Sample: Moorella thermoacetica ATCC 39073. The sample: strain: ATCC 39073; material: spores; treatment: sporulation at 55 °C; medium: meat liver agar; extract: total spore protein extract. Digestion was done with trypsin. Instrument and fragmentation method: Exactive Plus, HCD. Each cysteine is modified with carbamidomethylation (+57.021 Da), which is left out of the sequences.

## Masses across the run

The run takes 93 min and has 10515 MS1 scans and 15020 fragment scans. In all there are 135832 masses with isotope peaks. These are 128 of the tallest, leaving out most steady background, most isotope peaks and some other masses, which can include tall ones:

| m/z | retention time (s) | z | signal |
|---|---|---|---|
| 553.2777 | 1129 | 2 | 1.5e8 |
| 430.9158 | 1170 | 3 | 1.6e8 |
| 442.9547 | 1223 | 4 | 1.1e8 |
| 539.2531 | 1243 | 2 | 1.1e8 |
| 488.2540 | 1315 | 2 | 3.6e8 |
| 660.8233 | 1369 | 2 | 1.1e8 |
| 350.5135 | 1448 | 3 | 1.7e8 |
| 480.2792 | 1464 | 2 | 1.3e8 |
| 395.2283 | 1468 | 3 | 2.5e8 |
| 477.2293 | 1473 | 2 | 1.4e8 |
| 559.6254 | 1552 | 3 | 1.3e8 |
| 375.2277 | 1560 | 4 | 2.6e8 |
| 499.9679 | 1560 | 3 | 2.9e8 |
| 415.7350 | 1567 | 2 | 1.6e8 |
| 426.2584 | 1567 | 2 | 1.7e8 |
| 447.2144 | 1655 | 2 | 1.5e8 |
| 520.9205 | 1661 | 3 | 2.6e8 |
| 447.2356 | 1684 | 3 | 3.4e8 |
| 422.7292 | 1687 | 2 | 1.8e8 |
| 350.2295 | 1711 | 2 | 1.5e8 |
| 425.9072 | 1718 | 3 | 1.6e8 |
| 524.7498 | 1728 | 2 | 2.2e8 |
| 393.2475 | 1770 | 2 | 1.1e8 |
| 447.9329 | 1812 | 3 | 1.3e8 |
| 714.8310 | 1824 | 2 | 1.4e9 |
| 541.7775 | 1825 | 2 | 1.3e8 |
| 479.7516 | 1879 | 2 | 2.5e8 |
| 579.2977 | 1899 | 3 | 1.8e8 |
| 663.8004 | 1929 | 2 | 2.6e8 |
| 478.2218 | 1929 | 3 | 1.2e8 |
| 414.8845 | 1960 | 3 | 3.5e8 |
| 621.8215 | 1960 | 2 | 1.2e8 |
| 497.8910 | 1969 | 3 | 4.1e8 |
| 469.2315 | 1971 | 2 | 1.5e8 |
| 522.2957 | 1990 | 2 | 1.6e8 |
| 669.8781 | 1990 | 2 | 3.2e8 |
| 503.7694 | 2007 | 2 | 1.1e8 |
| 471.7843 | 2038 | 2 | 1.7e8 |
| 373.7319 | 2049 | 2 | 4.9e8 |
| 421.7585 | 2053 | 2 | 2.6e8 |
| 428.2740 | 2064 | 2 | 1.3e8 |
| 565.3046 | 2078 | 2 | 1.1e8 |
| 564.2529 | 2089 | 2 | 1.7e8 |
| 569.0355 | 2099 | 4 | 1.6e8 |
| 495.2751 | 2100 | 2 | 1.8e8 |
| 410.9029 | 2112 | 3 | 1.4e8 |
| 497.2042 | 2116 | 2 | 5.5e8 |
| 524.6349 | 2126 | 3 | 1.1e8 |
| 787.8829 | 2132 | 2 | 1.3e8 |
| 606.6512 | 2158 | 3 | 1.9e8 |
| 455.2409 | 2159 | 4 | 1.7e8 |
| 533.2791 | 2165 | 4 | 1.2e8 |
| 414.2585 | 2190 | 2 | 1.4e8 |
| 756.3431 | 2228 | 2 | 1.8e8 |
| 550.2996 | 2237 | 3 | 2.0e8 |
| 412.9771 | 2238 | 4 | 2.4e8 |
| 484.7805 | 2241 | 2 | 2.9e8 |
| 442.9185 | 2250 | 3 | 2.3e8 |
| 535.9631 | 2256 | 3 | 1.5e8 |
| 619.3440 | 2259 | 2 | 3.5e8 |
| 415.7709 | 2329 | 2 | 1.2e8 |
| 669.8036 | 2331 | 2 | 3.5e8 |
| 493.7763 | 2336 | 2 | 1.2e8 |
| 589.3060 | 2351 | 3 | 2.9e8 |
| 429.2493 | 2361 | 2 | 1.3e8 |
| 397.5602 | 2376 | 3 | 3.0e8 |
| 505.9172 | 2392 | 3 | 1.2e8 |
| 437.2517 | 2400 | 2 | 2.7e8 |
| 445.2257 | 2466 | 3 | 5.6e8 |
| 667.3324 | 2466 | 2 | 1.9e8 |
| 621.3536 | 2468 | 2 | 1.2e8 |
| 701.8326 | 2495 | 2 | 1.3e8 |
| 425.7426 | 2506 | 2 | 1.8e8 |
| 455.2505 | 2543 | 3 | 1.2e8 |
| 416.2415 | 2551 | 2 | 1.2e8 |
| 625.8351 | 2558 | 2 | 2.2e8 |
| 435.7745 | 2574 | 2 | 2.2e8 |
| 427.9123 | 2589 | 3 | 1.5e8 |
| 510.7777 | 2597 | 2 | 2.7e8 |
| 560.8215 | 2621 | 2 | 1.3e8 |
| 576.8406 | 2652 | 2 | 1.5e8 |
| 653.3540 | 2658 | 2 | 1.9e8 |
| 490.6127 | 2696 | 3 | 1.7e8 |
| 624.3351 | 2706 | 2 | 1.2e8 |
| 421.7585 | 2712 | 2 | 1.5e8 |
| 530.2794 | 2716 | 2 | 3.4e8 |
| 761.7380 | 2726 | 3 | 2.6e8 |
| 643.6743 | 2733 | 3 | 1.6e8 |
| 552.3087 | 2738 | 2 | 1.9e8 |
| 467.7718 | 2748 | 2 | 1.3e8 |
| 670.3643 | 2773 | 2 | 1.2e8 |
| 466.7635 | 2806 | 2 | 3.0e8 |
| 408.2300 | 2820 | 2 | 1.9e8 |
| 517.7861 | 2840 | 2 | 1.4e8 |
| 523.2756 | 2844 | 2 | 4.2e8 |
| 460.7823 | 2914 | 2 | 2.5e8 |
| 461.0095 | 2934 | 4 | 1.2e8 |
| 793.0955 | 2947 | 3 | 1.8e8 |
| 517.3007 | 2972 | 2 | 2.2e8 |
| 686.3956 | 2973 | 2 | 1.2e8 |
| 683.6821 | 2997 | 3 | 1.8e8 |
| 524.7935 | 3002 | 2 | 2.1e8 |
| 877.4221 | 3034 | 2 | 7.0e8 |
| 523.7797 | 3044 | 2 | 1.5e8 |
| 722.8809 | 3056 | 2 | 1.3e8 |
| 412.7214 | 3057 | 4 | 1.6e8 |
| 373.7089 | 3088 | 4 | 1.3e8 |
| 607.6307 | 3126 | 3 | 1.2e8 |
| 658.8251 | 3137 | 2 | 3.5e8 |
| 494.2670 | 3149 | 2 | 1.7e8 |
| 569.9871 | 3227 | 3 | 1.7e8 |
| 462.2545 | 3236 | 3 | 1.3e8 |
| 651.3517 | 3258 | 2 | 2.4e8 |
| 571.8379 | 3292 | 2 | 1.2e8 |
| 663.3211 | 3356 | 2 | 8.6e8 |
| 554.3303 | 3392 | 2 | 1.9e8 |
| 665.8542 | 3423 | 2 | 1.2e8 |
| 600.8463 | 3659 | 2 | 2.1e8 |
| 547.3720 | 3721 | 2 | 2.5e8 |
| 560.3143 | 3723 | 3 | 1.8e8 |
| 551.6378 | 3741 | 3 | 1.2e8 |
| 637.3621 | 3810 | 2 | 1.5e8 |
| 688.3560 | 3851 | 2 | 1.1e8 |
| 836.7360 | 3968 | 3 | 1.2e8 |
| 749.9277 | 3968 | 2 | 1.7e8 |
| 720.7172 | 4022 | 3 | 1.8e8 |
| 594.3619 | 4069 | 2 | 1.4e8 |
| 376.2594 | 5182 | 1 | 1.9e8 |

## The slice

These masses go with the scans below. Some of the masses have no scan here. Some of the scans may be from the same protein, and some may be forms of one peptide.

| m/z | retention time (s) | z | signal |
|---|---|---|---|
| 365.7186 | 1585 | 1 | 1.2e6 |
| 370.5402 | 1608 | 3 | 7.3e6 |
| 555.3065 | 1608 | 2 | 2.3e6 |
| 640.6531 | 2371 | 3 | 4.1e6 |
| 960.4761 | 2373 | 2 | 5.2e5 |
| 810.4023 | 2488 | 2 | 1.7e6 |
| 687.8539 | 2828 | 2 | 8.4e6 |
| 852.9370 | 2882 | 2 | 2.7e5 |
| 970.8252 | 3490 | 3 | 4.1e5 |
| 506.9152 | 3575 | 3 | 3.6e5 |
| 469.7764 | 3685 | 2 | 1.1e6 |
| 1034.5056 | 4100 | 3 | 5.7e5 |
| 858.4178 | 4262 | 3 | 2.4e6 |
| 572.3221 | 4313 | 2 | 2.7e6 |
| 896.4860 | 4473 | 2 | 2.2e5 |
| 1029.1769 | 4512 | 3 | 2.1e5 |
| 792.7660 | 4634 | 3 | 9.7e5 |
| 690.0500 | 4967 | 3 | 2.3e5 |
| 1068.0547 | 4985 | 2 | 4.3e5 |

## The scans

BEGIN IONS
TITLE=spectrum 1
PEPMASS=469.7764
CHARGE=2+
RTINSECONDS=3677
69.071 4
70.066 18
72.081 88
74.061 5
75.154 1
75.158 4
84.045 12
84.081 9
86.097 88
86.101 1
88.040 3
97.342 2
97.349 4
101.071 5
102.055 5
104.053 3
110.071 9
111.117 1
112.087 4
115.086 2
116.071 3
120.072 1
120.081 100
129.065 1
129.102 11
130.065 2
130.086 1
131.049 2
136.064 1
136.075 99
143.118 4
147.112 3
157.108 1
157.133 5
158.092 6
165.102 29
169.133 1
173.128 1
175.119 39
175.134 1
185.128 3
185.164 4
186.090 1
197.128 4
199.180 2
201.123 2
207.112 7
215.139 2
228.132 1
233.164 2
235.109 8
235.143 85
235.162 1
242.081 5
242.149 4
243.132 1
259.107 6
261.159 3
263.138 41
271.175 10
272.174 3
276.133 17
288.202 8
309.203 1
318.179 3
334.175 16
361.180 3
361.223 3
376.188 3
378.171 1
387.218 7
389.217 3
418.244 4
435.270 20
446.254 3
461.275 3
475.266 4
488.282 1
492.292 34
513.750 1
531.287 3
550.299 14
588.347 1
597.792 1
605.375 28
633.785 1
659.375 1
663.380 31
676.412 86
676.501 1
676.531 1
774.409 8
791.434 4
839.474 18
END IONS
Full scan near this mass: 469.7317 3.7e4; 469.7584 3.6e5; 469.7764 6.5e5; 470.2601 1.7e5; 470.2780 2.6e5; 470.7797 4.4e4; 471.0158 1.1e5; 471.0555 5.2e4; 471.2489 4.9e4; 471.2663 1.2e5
Likeliest peptide: VYALGFLR [0.99]
Annotation: 72.081 = imm V; 86.097 = imm L/I; 112.087 = imm R-NH3; 120.081 = imm F; 136.075 = imm Y; 157.108 = y1-H2O; 157.133 = internal AL-CO; 158.092 = y1-NH3; 175.119 = y1; 185.128 = internal AL; 207.112 = internal YA-CO; 233.164 = internal FL-CO; 235.109 = internal YA; 235.143 = a2; 242.149 = internal ALG; 261.159 = internal FL; 263.138 = b2; 271.175 = y2-NH3; 288.202 = y2; 318.179 = internal LGF; 334.175 = b3; 389.217 = internal ALGF; 418.244 = y3-NH3; 435.270 = y3; 475.266 = y4-NH3; 492.292 = y4; 588.347 = y5-NH3; 605.375 = y5; 676.412 = y6; 839.474 = y7

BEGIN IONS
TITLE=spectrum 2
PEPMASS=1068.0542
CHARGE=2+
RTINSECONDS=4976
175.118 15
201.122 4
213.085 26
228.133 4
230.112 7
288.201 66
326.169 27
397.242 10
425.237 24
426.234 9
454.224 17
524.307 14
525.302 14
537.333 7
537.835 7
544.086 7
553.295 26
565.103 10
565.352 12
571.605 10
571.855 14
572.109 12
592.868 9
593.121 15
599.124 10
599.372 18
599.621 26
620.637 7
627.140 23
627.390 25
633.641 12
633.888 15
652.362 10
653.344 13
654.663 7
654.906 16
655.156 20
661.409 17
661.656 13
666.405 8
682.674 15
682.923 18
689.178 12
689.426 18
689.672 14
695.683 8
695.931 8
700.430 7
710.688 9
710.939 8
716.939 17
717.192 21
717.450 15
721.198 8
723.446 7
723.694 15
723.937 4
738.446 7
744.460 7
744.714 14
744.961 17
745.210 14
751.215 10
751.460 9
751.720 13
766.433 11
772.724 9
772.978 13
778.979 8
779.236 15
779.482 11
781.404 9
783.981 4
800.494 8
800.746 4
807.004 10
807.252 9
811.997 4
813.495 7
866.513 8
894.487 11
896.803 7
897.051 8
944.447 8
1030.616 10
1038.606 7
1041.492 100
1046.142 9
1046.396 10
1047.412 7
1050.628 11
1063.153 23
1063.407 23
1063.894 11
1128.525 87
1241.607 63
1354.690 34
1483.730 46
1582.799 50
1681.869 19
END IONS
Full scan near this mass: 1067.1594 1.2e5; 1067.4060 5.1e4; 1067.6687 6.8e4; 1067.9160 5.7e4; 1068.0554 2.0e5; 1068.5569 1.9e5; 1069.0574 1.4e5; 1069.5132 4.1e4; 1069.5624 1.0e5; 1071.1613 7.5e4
Likeliest peptide: GAPDLVVEILSPGTGYYDLR [0.99]
Annotation: 175.118 = y1; 288.201 = y2; 326.169 = internal PDL; 425.237 = internal PDLV; 426.234 = a5; 454.224 = b5; 524.307 = internal PDLVV; 525.302 = a6; 553.295 = b6; 652.362 = b7; 653.344 = internal PDLVVE; 781.404 = b8; 894.487 = b9; 944.447 = y8; 1041.492 = y9; 1128.525 = y10; 1241.607 = y11; 1354.690 = y12; 1483.730 = y13; 1582.799 = y14; 1681.869 = y15

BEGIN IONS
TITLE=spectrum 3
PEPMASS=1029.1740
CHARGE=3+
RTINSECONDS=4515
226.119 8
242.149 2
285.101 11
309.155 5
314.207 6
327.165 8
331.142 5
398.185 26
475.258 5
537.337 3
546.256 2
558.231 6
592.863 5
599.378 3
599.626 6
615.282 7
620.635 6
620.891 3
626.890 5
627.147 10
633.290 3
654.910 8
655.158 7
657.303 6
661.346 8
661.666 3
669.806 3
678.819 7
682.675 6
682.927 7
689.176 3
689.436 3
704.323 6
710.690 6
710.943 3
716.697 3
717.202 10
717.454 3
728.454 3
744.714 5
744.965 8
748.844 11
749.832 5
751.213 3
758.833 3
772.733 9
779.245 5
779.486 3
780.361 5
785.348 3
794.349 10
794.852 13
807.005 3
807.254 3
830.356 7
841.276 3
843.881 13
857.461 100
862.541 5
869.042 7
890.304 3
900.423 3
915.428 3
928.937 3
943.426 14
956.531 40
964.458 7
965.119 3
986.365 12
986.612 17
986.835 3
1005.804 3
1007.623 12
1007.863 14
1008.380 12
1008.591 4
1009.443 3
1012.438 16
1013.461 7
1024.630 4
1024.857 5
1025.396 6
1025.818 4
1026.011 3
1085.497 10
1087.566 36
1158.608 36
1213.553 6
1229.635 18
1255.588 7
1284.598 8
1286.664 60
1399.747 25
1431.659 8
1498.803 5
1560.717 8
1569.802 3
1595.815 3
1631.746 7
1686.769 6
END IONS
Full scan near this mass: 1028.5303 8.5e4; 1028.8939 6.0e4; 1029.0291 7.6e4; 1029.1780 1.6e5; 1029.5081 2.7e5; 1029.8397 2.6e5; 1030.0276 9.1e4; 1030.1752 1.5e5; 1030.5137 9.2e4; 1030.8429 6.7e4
Likeliest peptide: M[Oxidation]HIPDGYLSPQTCAVLGAAMVPVWGTAAR [0.99]
Annotation: 226.119 = internal PQ; 242.149 = internal LGA; 285.101 = b2; 309.155 = internal PQT-H2O; 327.165 = internal PQT; 331.142 = internal CAV; 398.185 = b3; 475.258 = y5; 546.256 = internal PDGYL; 558.231 = internal PQTCA; 633.290 = internal PDGYLS; 657.303 = internal PQTCAV; 661.346 = y6; 669.806 = b12-H2O^2+; 678.819 = b12^2+; 749.832 = b13-H2O^2+; 758.833 = b13^2+; 785.348 = b14-H2O^2+; 794.349 = b14^2+; 794.852 = b14^2+ 13C; 830.356 = b7; 843.881 = b15^2+; 857.461 = y8; 900.423 = b16^2+; 928.937 = b17^2+; 943.426 = b8; 956.531 = y9; 964.458 = b18^2+; 1012.438 = b9-H2O; 1087.566 = y10; 1158.608 = y11; 1229.635 = y12; 1255.588 = b11; 1286.664 = y13; 1399.747 = y14; 1498.803 = y15; 1686.769 = b15

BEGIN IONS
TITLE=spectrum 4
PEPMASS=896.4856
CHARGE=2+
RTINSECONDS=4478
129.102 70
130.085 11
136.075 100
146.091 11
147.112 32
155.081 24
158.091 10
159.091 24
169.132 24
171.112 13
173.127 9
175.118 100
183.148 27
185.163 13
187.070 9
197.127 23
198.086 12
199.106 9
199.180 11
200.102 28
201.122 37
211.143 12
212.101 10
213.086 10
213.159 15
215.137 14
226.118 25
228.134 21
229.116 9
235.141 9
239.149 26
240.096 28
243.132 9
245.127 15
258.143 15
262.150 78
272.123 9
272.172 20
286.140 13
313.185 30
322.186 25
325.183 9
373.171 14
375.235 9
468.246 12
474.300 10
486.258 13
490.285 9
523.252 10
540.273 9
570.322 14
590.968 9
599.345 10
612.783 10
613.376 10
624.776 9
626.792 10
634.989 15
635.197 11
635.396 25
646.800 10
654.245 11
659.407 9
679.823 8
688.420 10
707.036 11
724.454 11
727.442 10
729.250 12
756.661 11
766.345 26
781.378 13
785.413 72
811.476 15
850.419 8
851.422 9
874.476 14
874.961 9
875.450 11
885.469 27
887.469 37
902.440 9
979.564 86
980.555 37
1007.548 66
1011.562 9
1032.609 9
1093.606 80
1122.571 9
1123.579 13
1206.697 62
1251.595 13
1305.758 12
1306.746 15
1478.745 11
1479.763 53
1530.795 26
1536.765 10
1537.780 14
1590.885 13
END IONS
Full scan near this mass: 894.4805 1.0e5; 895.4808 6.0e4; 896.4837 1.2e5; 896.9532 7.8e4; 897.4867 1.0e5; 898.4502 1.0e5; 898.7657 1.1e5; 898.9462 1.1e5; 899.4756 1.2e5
Likeliest peptide: VRETALDIINYLESR [0.99]
Annotation: 136.075 = imm Y; 158.091 = y1-NH3; 175.118 = y1; 239.149 = b2-NH3; 245.127 = y2-NH3; 262.150 = y2; 468.246 = b4-H2O; 486.258 = b4; 540.273 = b5-NH3; 781.378 = y6; 785.413 = b7; 887.469 = prec-H2O^2+; 1007.548 = y8; 1011.562 = b9; 1122.571 = y9; 1530.795 = b13; 1536.765 = y13; 1537.780 = y13 13C
Likely also present: QQQNDGIITVGDLVINPASHLVTVR, 3+, precursor 896.49. Ions: 375.235 = y3; 474.300 = y4; 811.476 = y7; 979.564 = y9; 1093.606 = y10; 1305.758 = y12; 1590.885 = y15

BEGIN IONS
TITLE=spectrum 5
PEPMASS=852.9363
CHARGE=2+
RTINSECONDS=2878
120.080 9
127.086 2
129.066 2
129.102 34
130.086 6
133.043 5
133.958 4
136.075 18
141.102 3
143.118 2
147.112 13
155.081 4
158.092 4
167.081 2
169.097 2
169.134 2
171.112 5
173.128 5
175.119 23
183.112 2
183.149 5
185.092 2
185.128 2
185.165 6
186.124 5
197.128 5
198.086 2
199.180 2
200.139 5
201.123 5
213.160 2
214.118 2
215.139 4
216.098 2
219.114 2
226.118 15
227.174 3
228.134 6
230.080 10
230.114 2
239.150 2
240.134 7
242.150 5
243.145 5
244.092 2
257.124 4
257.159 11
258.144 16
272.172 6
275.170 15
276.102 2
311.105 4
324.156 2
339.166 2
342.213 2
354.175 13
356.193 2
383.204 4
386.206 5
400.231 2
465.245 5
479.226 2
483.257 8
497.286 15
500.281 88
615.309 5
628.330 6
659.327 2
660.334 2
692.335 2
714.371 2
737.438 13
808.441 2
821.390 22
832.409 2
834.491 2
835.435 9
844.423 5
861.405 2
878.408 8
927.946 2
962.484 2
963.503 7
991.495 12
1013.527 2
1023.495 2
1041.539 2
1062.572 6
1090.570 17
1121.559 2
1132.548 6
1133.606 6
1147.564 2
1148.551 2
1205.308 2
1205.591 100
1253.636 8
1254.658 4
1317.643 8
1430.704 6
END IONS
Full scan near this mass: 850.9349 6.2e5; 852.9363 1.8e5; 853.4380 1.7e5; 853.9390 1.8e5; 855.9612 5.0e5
Likeliest peptide: SGVREYWIVDPQQK [0.99]
Annotation: 129.102 = y1-H2O; 130.086 = y1-NH3; 136.075 = imm Y; 147.112 = y1; 185.165 = internal IV-CO; 213.160 = internal IV; 226.118 = b3-H2O; 257.124 = internal QQ; 257.159 = y2-H2O; 258.144 = y2-NH3; 275.170 = y2; 354.175 = internal PQQ; 383.204 = b4-NH3; 386.206 = y3-NH3; 400.231 = b4; 483.257 = y4-NH3; 500.281 = y4; 615.309 = y5; 692.335 = b6; 714.371 = y6; 844.423 = prec-NH3^2+; 878.408 = b7; 963.503 = a8; 991.495 = b8; 1013.527 = y8; 1062.572 = a9; 1090.570 = b9; 1205.591 = b10; 1430.704 = b12

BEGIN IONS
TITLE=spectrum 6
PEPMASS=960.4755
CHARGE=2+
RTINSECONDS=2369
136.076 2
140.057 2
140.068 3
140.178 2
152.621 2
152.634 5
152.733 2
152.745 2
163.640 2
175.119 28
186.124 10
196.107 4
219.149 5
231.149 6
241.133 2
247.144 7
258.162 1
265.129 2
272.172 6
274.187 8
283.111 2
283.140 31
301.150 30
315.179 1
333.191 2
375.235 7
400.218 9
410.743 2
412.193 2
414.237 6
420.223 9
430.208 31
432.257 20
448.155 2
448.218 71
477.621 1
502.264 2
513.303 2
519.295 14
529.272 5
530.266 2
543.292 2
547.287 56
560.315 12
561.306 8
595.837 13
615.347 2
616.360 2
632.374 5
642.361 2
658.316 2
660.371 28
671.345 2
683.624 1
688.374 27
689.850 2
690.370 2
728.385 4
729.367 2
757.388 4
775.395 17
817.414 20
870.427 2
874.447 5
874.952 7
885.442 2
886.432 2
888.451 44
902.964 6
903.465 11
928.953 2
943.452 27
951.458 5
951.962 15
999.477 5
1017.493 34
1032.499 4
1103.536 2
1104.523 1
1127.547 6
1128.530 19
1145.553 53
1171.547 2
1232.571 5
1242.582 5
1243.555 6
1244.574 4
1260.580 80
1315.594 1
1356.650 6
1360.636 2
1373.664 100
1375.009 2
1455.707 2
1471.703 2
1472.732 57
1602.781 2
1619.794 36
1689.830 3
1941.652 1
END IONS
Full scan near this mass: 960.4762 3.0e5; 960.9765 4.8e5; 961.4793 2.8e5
Likeliest peptide: DGKFVLDQEAEQQGTVR [0.99]
Annotation: 175.119 = y1; 186.124 = internal GK; 219.149 = internal FV-CO; 247.144 = internal FV; 274.187 = y2; 283.140 = b3-H2O; 301.150 = b3; 333.191 = internal GKF; 375.235 = y3; 420.223 = a4; 430.208 = b4-H2O; 432.257 = y4; 448.218 = b4; 519.295 = a5; 529.272 = b5-H2O; 543.292 = y5-NH3; 547.287 = b5; 560.315 = y5; 632.374 = a6; 642.361 = b6-H2O; 660.371 = b6; 671.345 = y6-NH3; 688.374 = y6; 757.388 = b7-H2O; 775.395 = b7; 817.414 = y7; 874.447 = y15^2+; 874.952 = y15^2+ 13C; 885.442 = b8-H2O; 886.432 = b8-NH3; 888.451 = y8; 902.964 = y16^2+; 903.465 = y16^2+ 13C; 951.962 = prec-NH3^2+; 999.477 = y9-H2O; 1017.493 = y9; 1032.499 = b9; 1103.536 = b10; 1127.547 = y10-H2O; 1128.530 = y10-NH3; 1145.553 = y10; 1232.571 = b11; 1243.555 = y11-NH3; 1260.580 = y11; 1360.636 = b12; 1373.664 = y12; 1455.707 = y13-NH3; 1472.732 = y13; 1602.781 = y14-NH3; 1619.794 = y14

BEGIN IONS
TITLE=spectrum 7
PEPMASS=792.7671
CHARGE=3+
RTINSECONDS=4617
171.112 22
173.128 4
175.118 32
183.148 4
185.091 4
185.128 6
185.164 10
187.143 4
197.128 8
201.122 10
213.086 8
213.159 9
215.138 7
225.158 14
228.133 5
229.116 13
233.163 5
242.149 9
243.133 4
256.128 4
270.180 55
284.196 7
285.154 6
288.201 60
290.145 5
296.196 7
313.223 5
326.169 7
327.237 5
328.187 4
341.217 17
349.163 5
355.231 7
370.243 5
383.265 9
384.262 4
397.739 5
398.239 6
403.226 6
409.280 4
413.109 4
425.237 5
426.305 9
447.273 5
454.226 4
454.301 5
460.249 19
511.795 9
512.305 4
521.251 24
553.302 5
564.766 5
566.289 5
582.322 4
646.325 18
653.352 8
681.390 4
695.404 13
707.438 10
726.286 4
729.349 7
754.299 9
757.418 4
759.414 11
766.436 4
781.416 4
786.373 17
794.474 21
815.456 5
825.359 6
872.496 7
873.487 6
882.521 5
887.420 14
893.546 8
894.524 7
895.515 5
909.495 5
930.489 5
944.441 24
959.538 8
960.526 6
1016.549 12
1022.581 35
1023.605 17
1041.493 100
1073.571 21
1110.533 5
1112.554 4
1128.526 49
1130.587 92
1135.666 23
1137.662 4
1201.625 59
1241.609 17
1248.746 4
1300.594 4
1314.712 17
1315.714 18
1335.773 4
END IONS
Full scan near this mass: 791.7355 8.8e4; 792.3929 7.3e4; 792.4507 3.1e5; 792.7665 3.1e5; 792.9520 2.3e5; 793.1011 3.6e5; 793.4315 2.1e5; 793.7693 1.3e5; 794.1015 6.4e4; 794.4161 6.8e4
Compared with scan 2, this peptide measures about 241.19 Da heavier. The peaks in common include scan 2's y1, y2, y8, y9, y10 and y11. Moved by the same mass: scan 2's b5 to 695.404 (b7 here), b6 to 794.474 (b8 here), b7 to 893.546 (b9 here), b8 to 1022.581 (b10 here), b9 to 1135.666 (b11 here).
Likeliest peptide: IKGAPDLVVEILSPGTGYYDLR [0.99]
Annotation: 173.128 = internal LS-CO; 175.118 = y1; 185.091 = internal SP; 185.164 = internal LV-CO; 201.122 = internal LS; 213.086 = internal PD; 213.159 = internal LV; 215.138 = internal EI-CO; 225.158 = b2-NH3; 229.116 = internal DL; 243.133 = internal EI; 256.128 = internal PGT; 288.201 = y2; 326.169 = internal PDL; 328.187 = internal DLV; 370.243 = b4; 397.739 = b8^2+; 403.226 = y3; 425.237 = internal PDLV; 447.273 = b9^2+; 511.795 = b10^2+; 521.251 = y9^2+; 564.766 = y10^2+; 566.289 = y4; 582.322 = b6; 695.404 = b7; 729.349 = y5; 786.373 = y6; 794.474 = b8; 815.456 = b17-H2O^2+; 887.420 = y7; 893.546 = b9; 944.441 = y8; 1022.581 = b10; 1041.493 = y9; 1128.526 = y10; 1135.666 = b11; 1241.609 = y11; 1248.746 = b12; 1335.773 = b13
Likely also present: GIVLAGGGSLLWGLDR, 2+, precursor 792.45. Ions: 171.112 = b2; 270.180 = b3; 290.145 = y2; 383.265 = b4; 454.301 = b5; 460.249 = y4; 646.325 = y5; 759.414 = y6; 872.496 = y7; 1016.549 = y9; 1073.571 = y10; 1130.587 = y11; 1201.625 = y12; 1314.712 = y13

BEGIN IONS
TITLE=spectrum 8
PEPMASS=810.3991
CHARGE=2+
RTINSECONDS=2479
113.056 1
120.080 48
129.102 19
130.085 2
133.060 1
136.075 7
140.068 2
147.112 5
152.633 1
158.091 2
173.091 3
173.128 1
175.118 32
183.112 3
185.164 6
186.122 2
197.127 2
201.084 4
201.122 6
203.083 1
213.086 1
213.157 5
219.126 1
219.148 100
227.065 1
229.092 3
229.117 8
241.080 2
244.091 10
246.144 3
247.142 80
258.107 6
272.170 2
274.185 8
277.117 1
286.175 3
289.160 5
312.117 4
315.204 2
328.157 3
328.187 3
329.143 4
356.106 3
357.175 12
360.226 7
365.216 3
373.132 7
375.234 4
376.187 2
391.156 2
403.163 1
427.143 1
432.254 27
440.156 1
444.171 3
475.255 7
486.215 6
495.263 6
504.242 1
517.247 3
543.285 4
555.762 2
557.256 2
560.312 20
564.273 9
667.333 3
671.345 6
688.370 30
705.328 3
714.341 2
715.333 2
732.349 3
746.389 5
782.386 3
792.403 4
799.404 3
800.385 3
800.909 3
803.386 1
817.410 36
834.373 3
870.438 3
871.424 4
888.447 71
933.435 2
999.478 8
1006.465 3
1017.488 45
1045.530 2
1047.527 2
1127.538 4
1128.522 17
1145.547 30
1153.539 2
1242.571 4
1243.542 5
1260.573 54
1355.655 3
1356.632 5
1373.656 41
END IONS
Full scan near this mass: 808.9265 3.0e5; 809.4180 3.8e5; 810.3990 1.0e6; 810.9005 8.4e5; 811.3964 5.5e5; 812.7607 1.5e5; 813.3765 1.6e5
Against scan 6, the neutral mass is about 300.15 Da lighter. Recurring here: that scan's y5, y6, y7, y8, y9, y10, y11 and y12. Moved by the same mass: that scan's b6 to 360.226 (b3 here), b9 to 732.349 (b6 here), b10 to 803.386 (b7 here).
Likeliest peptide: FVLDQEAEQQGTVR [0.90]
Annotation: 120.080 = imm F; 158.091 = y1-NH3; 173.091 = internal EA-CO; 173.128 = internal TV-CO; 175.118 = y1; 183.112 = internal TV-H2O; 185.164 = internal VL-CO; 201.084 = internal EA; 201.122 = internal TV; 213.157 = internal VL; 219.148 = a2; 229.117 = internal LD; 244.091 = internal DQ; 247.142 = b2; 258.107 = internal QE; 274.185 = y2; 328.187 = internal VLD; 329.143 = internal QEA; 357.175 = internal LDQ; 360.226 = b3; 373.132 = internal DQE; 375.234 = y3; 432.254 = y4; 444.171 = internal DQEA; 475.255 = b4; 486.215 = internal LDQE; 543.285 = y5-NH3; 560.312 = y5; 564.273 = y10-H2O^2+; 671.345 = y6-NH3; 688.370 = y6; 714.341 = b6-H2O; 732.349 = b6; 799.404 = y7-H2O; 800.385 = y7-NH3; 803.386 = b7; 817.410 = y7; 870.438 = y8-H2O; 871.424 = y8-NH3; 888.447 = y8; 999.478 = y9-H2O; 1017.488 = y9; 1127.538 = y10-H2O; 1128.522 = y10-NH3; 1145.547 = y10; 1242.571 = y11-H2O; 1243.542 = y11-NH3; 1260.573 = y11; 1355.655 = y12-H2O; 1356.632 = y12-NH3; 1373.656 = y12

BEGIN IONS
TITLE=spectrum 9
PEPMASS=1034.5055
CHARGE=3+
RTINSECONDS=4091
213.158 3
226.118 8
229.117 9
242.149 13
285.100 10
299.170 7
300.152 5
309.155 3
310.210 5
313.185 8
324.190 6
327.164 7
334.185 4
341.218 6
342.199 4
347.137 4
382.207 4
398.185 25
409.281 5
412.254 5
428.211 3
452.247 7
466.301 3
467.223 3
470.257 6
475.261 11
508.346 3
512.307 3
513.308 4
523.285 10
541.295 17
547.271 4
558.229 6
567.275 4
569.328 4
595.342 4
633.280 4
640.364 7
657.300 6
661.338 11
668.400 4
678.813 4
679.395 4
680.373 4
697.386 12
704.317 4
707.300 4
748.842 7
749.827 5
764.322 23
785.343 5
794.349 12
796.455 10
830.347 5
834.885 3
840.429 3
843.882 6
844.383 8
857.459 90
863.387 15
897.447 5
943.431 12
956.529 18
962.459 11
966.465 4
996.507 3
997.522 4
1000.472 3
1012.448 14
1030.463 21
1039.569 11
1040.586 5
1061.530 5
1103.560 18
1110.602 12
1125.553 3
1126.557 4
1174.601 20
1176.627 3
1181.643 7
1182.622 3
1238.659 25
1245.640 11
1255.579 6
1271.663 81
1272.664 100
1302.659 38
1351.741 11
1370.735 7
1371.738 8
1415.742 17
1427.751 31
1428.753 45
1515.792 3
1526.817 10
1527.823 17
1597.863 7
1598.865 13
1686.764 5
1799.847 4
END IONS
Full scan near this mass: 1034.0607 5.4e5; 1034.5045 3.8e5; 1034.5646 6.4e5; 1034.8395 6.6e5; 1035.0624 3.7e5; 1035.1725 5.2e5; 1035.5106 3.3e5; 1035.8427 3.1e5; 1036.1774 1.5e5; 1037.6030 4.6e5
Against scan 3, this peptide measures about 15.99 Da heavier. Shared peaks include that scan's b12^2+, b14^2+, b15, b15^2+, y5, y6, y8 and y9. Shifted by that mass: that scan's y10 to 1103.560, y11 to 1174.601, y12 to 1245.640, y13 to 1302.659, y14 to 1415.742.
Likeliest peptide: M[Oxidation]HIPDGYLSPQTCAVLGAAM[Oxidation]VPVWGTAAR [0.99]
Annotation: 242.149 = internal LGA; 285.100 = b2; 309.155 = internal PQT-H2O; 313.185 = internal LGAA; 327.164 = internal PQT; 334.185 = b3-CH4SO; 341.218 = internal AVLG; 347.137 = internal GAAM[Oxidation]; 398.185 = b3; 470.257 = y9-NH3^2+; 475.261 = y5; 558.229 = internal PQTCA; 657.300 = internal PQTCAV; 661.338 = y6; 678.813 = b12^2+; 749.827 = b13-H2O^2+; 785.343 = b14-H2O^2+; 794.349 = b14^2+; 830.347 = b7; 834.885 = b15-H2O^2+; 840.429 = y8-NH3; 843.882 = b15^2+; 844.383 = b15^2+ 13C; 857.459 = y8; 943.431 = b8; 956.529 = y9; 966.465 = b9-CH4SO; 1012.448 = b9-H2O; 1030.463 = b9; 1039.569 = y10-CH4SO; 1103.560 = y10; 1110.602 = y11-CH4SO; 1174.601 = y11; 1181.643 = y12-CH4SO; 1238.659 = y13-CH4SO; 1245.640 = y12; 1255.579 = b11; 1302.659 = y13; 1351.741 = y14-CH4SO; 1415.742 = y14; 1686.764 = b15; 1799.847 = b16
Likely also present: EVLQAVGVPLVVVGCGDVEK, 2+, precursor 1034.06. Ions: 229.117 = b2; 342.199 = b3; 541.295 = b5; 547.271 = y5; 640.364 = b6; 697.386 = b7; 707.300 = y6; 764.322 = y7; 796.455 = b8; 863.387 = y8; 962.459 = y9; 1061.530 = y10; 1271.663 = y12; 1370.735 = y13; 1427.751 = y14; 1526.817 = y15; 1597.863 = y16

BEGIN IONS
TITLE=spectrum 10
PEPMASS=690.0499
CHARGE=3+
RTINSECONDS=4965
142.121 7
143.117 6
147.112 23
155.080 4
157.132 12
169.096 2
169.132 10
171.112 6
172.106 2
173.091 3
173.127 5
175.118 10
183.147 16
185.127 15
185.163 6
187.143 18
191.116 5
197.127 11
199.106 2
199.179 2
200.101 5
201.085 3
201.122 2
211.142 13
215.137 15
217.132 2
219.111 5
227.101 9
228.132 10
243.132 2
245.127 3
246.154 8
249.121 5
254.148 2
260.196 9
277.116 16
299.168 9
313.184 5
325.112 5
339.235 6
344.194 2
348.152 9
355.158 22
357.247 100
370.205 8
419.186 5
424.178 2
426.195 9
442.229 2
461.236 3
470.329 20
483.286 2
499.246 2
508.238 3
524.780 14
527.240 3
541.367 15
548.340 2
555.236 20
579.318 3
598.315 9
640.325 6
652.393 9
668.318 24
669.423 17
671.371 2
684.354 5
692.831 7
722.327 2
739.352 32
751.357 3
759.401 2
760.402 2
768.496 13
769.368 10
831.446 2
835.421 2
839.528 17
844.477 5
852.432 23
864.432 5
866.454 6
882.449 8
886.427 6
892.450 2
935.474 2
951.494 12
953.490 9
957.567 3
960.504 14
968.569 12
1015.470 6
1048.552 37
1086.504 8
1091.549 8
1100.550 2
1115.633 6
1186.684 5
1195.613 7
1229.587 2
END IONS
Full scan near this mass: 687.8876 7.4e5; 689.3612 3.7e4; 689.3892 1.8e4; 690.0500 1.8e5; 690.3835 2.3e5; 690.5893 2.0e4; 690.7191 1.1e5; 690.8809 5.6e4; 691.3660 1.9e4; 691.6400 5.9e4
Likeliest peptide: LTPEQAEIAFEAVQAIPLK [0.99]
Annotation: 147.112 = y1; 187.143 = a2; 197.127 = b2-H2O; 215.137 = b2; 260.196 = y2; 299.168 = internal AVQ; 313.184 = internal QAI; 339.235 = y3-H2O; 348.152 = internal AFE; 355.158 = internal PEQ; 357.247 = y3; 370.205 = internal AVQA; 419.186 = internal AFEA; 426.195 = internal PEQA; 442.229 = internal QAEI; 461.236 = internal EIAF; 470.329 = y4; 541.367 = y5; 555.236 = internal PEQAE; 640.325 = b6; 652.393 = y6-NH3; 668.318 = internal PEQAEI; 669.423 = y6; 751.357 = b7-H2O; 768.496 = y7; 769.368 = b7; 839.528 = y8; 864.432 = b8-H2O; 882.449 = b8; 935.474 = b9-H2O; 953.490 = b9; 968.569 = y9; 1100.550 = b10; 1115.633 = y10; 1186.684 = y11; 1229.587 = b11

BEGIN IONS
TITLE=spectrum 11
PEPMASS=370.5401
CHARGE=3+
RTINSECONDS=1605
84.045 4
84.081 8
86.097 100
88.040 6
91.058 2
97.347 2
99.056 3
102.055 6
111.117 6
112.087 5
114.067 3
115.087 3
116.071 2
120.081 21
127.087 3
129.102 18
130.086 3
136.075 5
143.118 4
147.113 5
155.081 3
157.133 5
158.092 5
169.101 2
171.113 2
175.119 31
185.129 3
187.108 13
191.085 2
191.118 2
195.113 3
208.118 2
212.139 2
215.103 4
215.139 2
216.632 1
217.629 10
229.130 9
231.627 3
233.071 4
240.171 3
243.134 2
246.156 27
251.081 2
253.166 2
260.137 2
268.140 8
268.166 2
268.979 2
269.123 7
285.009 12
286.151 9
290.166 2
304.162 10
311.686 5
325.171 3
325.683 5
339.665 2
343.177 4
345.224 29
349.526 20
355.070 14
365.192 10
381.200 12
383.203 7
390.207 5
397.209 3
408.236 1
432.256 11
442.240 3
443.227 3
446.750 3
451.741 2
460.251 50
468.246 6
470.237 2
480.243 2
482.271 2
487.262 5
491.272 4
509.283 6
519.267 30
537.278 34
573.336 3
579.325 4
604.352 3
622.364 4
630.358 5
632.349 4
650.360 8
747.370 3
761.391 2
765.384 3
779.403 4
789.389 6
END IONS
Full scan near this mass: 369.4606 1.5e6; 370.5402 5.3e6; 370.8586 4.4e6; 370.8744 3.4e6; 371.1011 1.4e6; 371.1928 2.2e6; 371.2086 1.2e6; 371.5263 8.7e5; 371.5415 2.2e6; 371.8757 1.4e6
Likeliest peptide: ERPPGLDVAR [0.99]
Annotation: 84.045 = imm E-H2O; 86.097 = imm L/I; 88.040 = imm D; 102.055 = a1; 112.087 = imm R-NH3; 127.087 = internal PG-CO; 143.118 = internal GL-CO; 155.081 = internal PG; 158.092 = y1-NH3; 171.113 = internal GL; 175.119 = y1; 187.108 = internal DV-CO; 195.113 = internal PP; 215.103 = internal DV; 229.130 = y2-NH3; 231.627 = b4-H2O^2+; 246.156 = y2; 260.137 = b5-H2O^2+; 268.140 = b2-H2O; 268.166 = internal PGL; 269.123 = b2-NH3; 286.151 = b2; 325.683 = b6^2+; 345.224 = y3; 365.192 = b3-H2O; 383.203 = b3; 408.236 = internal RPPG; 442.240 = y4-H2O; 443.227 = y4-NH3; 460.251 = y4; 468.246 = b9^2+; 480.243 = internal PPGLD; 482.271 = y9-NH3^2+; 509.283 = a5; 519.267 = b5-H2O; 537.278 = b5; 573.336 = y5; 622.364 = a6; 630.358 = y6; 632.349 = b6-H2O; 650.360 = b6; 765.384 = b7

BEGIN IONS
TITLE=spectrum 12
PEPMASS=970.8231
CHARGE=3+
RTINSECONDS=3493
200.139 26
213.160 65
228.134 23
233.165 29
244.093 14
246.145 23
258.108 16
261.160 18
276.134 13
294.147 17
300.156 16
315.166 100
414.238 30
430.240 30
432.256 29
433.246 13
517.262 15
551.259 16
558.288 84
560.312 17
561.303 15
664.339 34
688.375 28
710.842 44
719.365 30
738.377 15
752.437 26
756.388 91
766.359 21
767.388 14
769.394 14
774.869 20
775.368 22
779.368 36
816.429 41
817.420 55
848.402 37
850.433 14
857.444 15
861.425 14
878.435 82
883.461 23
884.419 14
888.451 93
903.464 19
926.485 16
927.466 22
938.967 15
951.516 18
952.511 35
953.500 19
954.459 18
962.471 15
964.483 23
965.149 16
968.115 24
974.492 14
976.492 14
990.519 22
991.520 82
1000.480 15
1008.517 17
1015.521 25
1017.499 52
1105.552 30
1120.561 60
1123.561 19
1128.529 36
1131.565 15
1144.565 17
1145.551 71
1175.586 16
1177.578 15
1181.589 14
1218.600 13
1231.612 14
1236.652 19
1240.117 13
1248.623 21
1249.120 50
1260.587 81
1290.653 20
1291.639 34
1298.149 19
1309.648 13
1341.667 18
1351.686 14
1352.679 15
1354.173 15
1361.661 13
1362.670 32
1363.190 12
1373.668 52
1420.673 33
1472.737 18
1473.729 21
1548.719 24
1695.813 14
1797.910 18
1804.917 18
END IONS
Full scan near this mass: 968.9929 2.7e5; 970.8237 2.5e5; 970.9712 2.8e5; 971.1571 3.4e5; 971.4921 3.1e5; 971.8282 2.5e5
Likeliest peptide: SVQVFCLRDGKFVLDQEAEQQGTVR isolated at M+1 [0.99]
Annotation: 315.166 = b3; 414.238 = b4; 432.256 = y4; 560.312 = y5; 561.303 = b5; 688.375 = y6; 710.842 = b12-NH3^2+; 719.365 = b12^2+; 816.429 = b14-H2O^2+; 817.420 = y7; 888.451 = y8; 964.483 = prec-H2O^3+; 990.519 = b8; 991.520 = b8 13C; 1000.480 = y9-NH3; 1017.499 = y9; 1105.552 = b9; 1128.529 = y10-NH3; 1144.565 = b10-H2O; 1145.551 = y10; 1175.586 = b20^2+; 1240.117 = y21-NH3^2+; 1248.623 = y21^2+; 1249.120 = y21^2+ 13C; 1260.587 = y11; 1290.653 = b11; 1298.149 = y22^2+; 1309.648 = b23-H2O^2+; 1373.668 = y12; 1472.737 = y13; 1473.729 = y13 13C; 1804.917 = y16

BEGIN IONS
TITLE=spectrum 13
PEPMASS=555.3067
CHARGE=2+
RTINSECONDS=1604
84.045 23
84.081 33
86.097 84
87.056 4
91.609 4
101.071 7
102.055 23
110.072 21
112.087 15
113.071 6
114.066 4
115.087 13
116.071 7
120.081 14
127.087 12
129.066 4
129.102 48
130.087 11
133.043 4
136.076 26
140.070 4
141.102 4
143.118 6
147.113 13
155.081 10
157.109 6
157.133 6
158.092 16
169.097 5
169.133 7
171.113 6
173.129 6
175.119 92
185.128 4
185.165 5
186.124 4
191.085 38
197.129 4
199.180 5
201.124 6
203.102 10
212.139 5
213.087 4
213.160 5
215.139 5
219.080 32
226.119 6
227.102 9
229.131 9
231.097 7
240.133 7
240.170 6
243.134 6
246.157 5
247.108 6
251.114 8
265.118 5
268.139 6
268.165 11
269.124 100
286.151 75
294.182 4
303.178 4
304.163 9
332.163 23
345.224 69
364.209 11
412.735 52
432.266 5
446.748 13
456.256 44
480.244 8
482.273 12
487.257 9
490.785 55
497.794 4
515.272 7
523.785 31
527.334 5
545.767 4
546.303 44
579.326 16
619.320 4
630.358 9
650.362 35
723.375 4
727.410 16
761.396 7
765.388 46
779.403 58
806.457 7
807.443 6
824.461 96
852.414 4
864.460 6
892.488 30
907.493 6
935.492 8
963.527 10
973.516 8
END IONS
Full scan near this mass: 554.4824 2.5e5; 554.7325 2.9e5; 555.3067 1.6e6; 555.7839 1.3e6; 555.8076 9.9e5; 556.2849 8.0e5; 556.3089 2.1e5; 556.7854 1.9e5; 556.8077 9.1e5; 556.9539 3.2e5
Same neutral mass as scan 11, in a different charge state and at about the same time. Recurring here: scan 11's b2, b6, b7, y1, y2, y3 and y6.
Likeliest peptide: ERPPGLDVAR [0.99]
Annotation: 84.045 = imm E-H2O; 86.097 = imm L/I; 102.055 = a1; 112.087 = imm R-NH3; 127.087 = internal PG-CO; 143.118 = internal GL-CO; 155.081 = internal PG; 157.109 = y1-H2O; 158.092 = y1-NH3; 171.113 = internal GL; 175.119 = y1; 229.131 = y2-NH3; 246.157 = y2; 268.139 = b2-H2O; 268.165 = internal PGL; 269.124 = b2-NH3; 286.151 = b2; 345.224 = y3; 364.209 = y7^2+; 412.735 = y8^2+; 480.244 = internal PPGLD; 482.273 = y9-NH3^2+; 490.785 = y9^2+; 546.303 = prec-H2O^2+; 630.358 = y6; 650.362 = b6; 727.410 = y7; 765.388 = b7; 806.457 = y8-H2O; 807.443 = y8-NH3; 824.461 = y8; 864.460 = b8; 907.493 = a9; 935.492 = b9; 963.527 = y9-NH3

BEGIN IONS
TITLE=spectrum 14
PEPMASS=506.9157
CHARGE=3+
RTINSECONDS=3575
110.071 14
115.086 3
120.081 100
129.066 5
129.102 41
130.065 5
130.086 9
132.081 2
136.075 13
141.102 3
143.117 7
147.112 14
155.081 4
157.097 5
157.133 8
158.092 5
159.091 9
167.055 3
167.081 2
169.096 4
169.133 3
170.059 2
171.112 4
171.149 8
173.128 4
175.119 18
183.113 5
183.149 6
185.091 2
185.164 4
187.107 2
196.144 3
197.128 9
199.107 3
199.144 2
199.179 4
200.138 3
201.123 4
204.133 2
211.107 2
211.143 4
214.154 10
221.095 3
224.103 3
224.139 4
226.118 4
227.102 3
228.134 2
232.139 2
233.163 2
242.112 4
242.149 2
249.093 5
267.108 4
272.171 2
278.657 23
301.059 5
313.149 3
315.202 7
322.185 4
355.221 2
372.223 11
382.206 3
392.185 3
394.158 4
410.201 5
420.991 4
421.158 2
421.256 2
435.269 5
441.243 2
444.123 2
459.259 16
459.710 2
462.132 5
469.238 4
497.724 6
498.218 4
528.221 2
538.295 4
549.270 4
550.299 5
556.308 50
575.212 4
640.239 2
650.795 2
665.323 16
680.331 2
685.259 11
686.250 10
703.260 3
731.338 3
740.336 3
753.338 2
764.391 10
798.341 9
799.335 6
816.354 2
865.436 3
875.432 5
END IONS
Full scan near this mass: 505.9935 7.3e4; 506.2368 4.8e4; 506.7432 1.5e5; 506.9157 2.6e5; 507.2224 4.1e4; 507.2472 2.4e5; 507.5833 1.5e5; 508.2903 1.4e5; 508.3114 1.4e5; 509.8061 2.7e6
Likeliest peptide: unassigned

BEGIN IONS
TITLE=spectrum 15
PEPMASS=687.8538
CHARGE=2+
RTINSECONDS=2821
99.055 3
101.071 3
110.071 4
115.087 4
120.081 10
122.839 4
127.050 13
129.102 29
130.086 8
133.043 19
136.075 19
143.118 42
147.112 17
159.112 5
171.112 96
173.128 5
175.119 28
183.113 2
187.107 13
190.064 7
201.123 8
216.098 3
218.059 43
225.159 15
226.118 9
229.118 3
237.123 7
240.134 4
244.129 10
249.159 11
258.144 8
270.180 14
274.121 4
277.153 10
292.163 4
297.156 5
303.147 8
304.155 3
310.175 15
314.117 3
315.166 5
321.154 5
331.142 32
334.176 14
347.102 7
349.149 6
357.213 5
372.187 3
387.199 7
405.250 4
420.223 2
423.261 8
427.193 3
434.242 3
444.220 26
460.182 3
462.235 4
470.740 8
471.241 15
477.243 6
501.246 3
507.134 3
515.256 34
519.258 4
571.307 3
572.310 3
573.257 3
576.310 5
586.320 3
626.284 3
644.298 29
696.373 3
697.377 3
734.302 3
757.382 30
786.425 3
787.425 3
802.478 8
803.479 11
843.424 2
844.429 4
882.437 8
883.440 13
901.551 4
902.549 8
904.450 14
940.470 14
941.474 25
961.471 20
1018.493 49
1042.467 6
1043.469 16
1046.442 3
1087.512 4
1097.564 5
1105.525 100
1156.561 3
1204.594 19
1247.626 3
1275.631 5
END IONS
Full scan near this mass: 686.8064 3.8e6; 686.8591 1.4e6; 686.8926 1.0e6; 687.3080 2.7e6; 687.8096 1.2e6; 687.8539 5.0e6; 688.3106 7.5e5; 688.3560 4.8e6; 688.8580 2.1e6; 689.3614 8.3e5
Likeliest peptide: VAVSGGFLEAGPDR [0.99]
Annotation: 120.081 = imm F; 143.118 = a2; 159.112 = internal VS-CO; 171.112 = b2; 175.119 = y1; 187.107 = internal VS; 226.118 = internal AGP; 240.134 = internal AVS-H2O; 244.129 = internal VSG; 258.144 = internal AVS; 270.180 = b3; 315.166 = internal AVSG; 349.149 = internal SGGF; 357.213 = b4; 387.199 = y3; 427.193 = y4-NH3; 444.220 = y4; 515.256 = y5; 626.284 = y6-H2O; 644.298 = y6; 757.382 = y7; 904.450 = y8; 961.471 = y9; 1018.493 = y10; 1087.512 = y11-H2O; 1105.525 = y11; 1204.594 = y12; 1275.631 = y13
Likely also present: CGLCGECILYK, 2+, precursor 686.81. Ions: 147.112 = y1; 218.059 = b2; 310.175 = y2; 331.142 = b3; 423.261 = y3; 696.373 = y5; 882.437 = y7; 1042.467 = y8

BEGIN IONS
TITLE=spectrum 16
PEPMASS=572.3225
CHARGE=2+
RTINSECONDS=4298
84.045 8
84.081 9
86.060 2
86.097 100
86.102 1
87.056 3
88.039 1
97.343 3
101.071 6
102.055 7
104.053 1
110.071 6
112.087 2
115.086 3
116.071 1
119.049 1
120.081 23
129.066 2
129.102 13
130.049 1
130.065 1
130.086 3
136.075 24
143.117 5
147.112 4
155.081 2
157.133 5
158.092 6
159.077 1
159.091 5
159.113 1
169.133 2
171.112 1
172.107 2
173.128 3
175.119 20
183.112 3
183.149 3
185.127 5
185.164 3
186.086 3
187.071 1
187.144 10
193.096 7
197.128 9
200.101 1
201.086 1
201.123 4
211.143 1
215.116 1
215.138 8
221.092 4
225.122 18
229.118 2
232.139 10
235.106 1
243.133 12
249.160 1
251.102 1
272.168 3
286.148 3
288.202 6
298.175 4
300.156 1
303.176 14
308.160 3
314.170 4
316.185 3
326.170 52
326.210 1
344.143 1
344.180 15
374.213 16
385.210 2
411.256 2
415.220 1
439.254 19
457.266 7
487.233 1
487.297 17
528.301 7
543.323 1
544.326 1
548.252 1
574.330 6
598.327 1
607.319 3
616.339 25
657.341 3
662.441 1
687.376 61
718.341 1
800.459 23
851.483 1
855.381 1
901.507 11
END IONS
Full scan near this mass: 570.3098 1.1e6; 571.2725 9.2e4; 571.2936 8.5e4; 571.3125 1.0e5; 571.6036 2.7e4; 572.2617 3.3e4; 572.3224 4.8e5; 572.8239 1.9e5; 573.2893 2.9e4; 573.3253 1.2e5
Likeliest peptide: [Acetyl]-SLTLAELAAGR [0.99]
Annotation: 84.045 = imm E-H2O; 86.097 = imm L/I; 101.071 = internal AG-CO; 102.055 = a1; 112.087 = imm R-NH3; 129.066 = internal AG; 130.049 = b1; 157.133 = internal LA-CO; 158.092 = y1-NH3; 175.119 = y1; 185.127 = internal LA; 200.101 = internal AAG; 201.086 = internal AE; 215.116 = y2-NH3; 215.138 = a2; 225.122 = b2-H2O; 232.139 = y2; 243.133 = b2; 286.148 = y3-NH3; 303.176 = y3; 314.170 = internal LAE; 316.185 = a3; 326.170 = b3-H2O; 344.180 = b3; 374.213 = y4; 385.210 = internal AELA; 415.220 = internal TLAE; 439.254 = b4-H2O; 457.266 = b4; 487.297 = y5; 528.301 = b5; 598.327 = y6-H2O; 616.339 = y6; 657.341 = b6; 687.376 = y7; 800.459 = y8; 901.507 = y9

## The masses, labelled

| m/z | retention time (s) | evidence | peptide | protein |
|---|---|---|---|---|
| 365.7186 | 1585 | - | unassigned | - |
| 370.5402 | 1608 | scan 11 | ERPPGLDVAR | atpC |
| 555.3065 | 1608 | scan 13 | ERPPGLDVAR | atpC |
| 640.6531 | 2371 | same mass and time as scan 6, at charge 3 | DGKFVLDQEAEQQGTVR | Putative restriction endonuclease domain-containing protein (Q2RJA9) |
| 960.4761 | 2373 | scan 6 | DGKFVLDQEAEQQGTVR | Putative restriction endonuclease domain-containing protein (Q2RJA9) |
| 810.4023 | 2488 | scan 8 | FVLDQEAEQQGTVR | Putative restriction endonuclease domain-containing protein (Q2RJA9) |
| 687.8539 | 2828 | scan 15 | VAVSGGFLEAGPDR | atpC |
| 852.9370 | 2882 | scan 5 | SGVREYWIVDPQQK | Putative restriction endonuclease domain-containing protein (Q2RJA9) |
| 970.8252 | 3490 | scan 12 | SVQVFCLRDGKFVLDQEAEQQGTVR isolated at M+1 | Putative restriction endonuclease domain-containing protein (Q2RJA9) |
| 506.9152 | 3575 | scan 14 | unassigned | - |
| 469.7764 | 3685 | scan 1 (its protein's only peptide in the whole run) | VYALGFLR | Transcriptional regulator, XRE family (Q2RJK2) (rests on one peptide) |
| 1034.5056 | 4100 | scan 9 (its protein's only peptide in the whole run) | M[Oxidation]HIPDGYLSPQTCAVLGAAM[Oxidation]VPVWGTAAR | Cobalamin (Vitamin B12) biosynthesis CbiM protein (Q2RHC6) (rests on one peptide) |
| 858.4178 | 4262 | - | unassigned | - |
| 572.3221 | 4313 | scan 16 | [Acetyl]-SLTLAELAAGR | Putative restriction endonuclease domain-containing protein (Q2RJA9) |
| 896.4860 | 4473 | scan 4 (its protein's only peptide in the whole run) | VRETALDIINYLESR | nadK (rests on one peptide) |
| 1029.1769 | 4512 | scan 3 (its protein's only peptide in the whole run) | M[Oxidation]HIPDGYLSPQTCAVLGAAMVPVWGTAAR | Cobalamin (Vitamin B12) biosynthesis CbiM protein (Q2RHC6) (rests on one peptide) |
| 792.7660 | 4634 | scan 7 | IKGAPDLVVEILSPGTGYYDLR | Putative restriction endonuclease domain-containing protein (Q2RJA9) |
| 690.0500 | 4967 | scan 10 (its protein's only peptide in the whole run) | LTPEQAEIAFEAVQAIPLK | PIN domain-containing protein (Q2RM20) (rests on one peptide) |
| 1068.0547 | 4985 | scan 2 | GAPDLVVEILSPGTGYYDLR | Putative restriction endonuclease domain-containing protein (Q2RJA9) |

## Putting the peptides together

- Scans 2, 5, 6, 7, 8, 12 and 16: 7 peptides of Putative restriction endonuclease domain-containing protein (Moth_1166, Q2RJA9). These scans cover residues 2-12, 104-125 and 134-172 of its 187 residues.
- Scans 11, 13 and 15: 2 peptides of ATP synthase epsilon chain (atpC, A0A1D7XEK6, Neomoorella thermoacetica). These scans cover residues 62-75 and 107-116 of its 134 residues.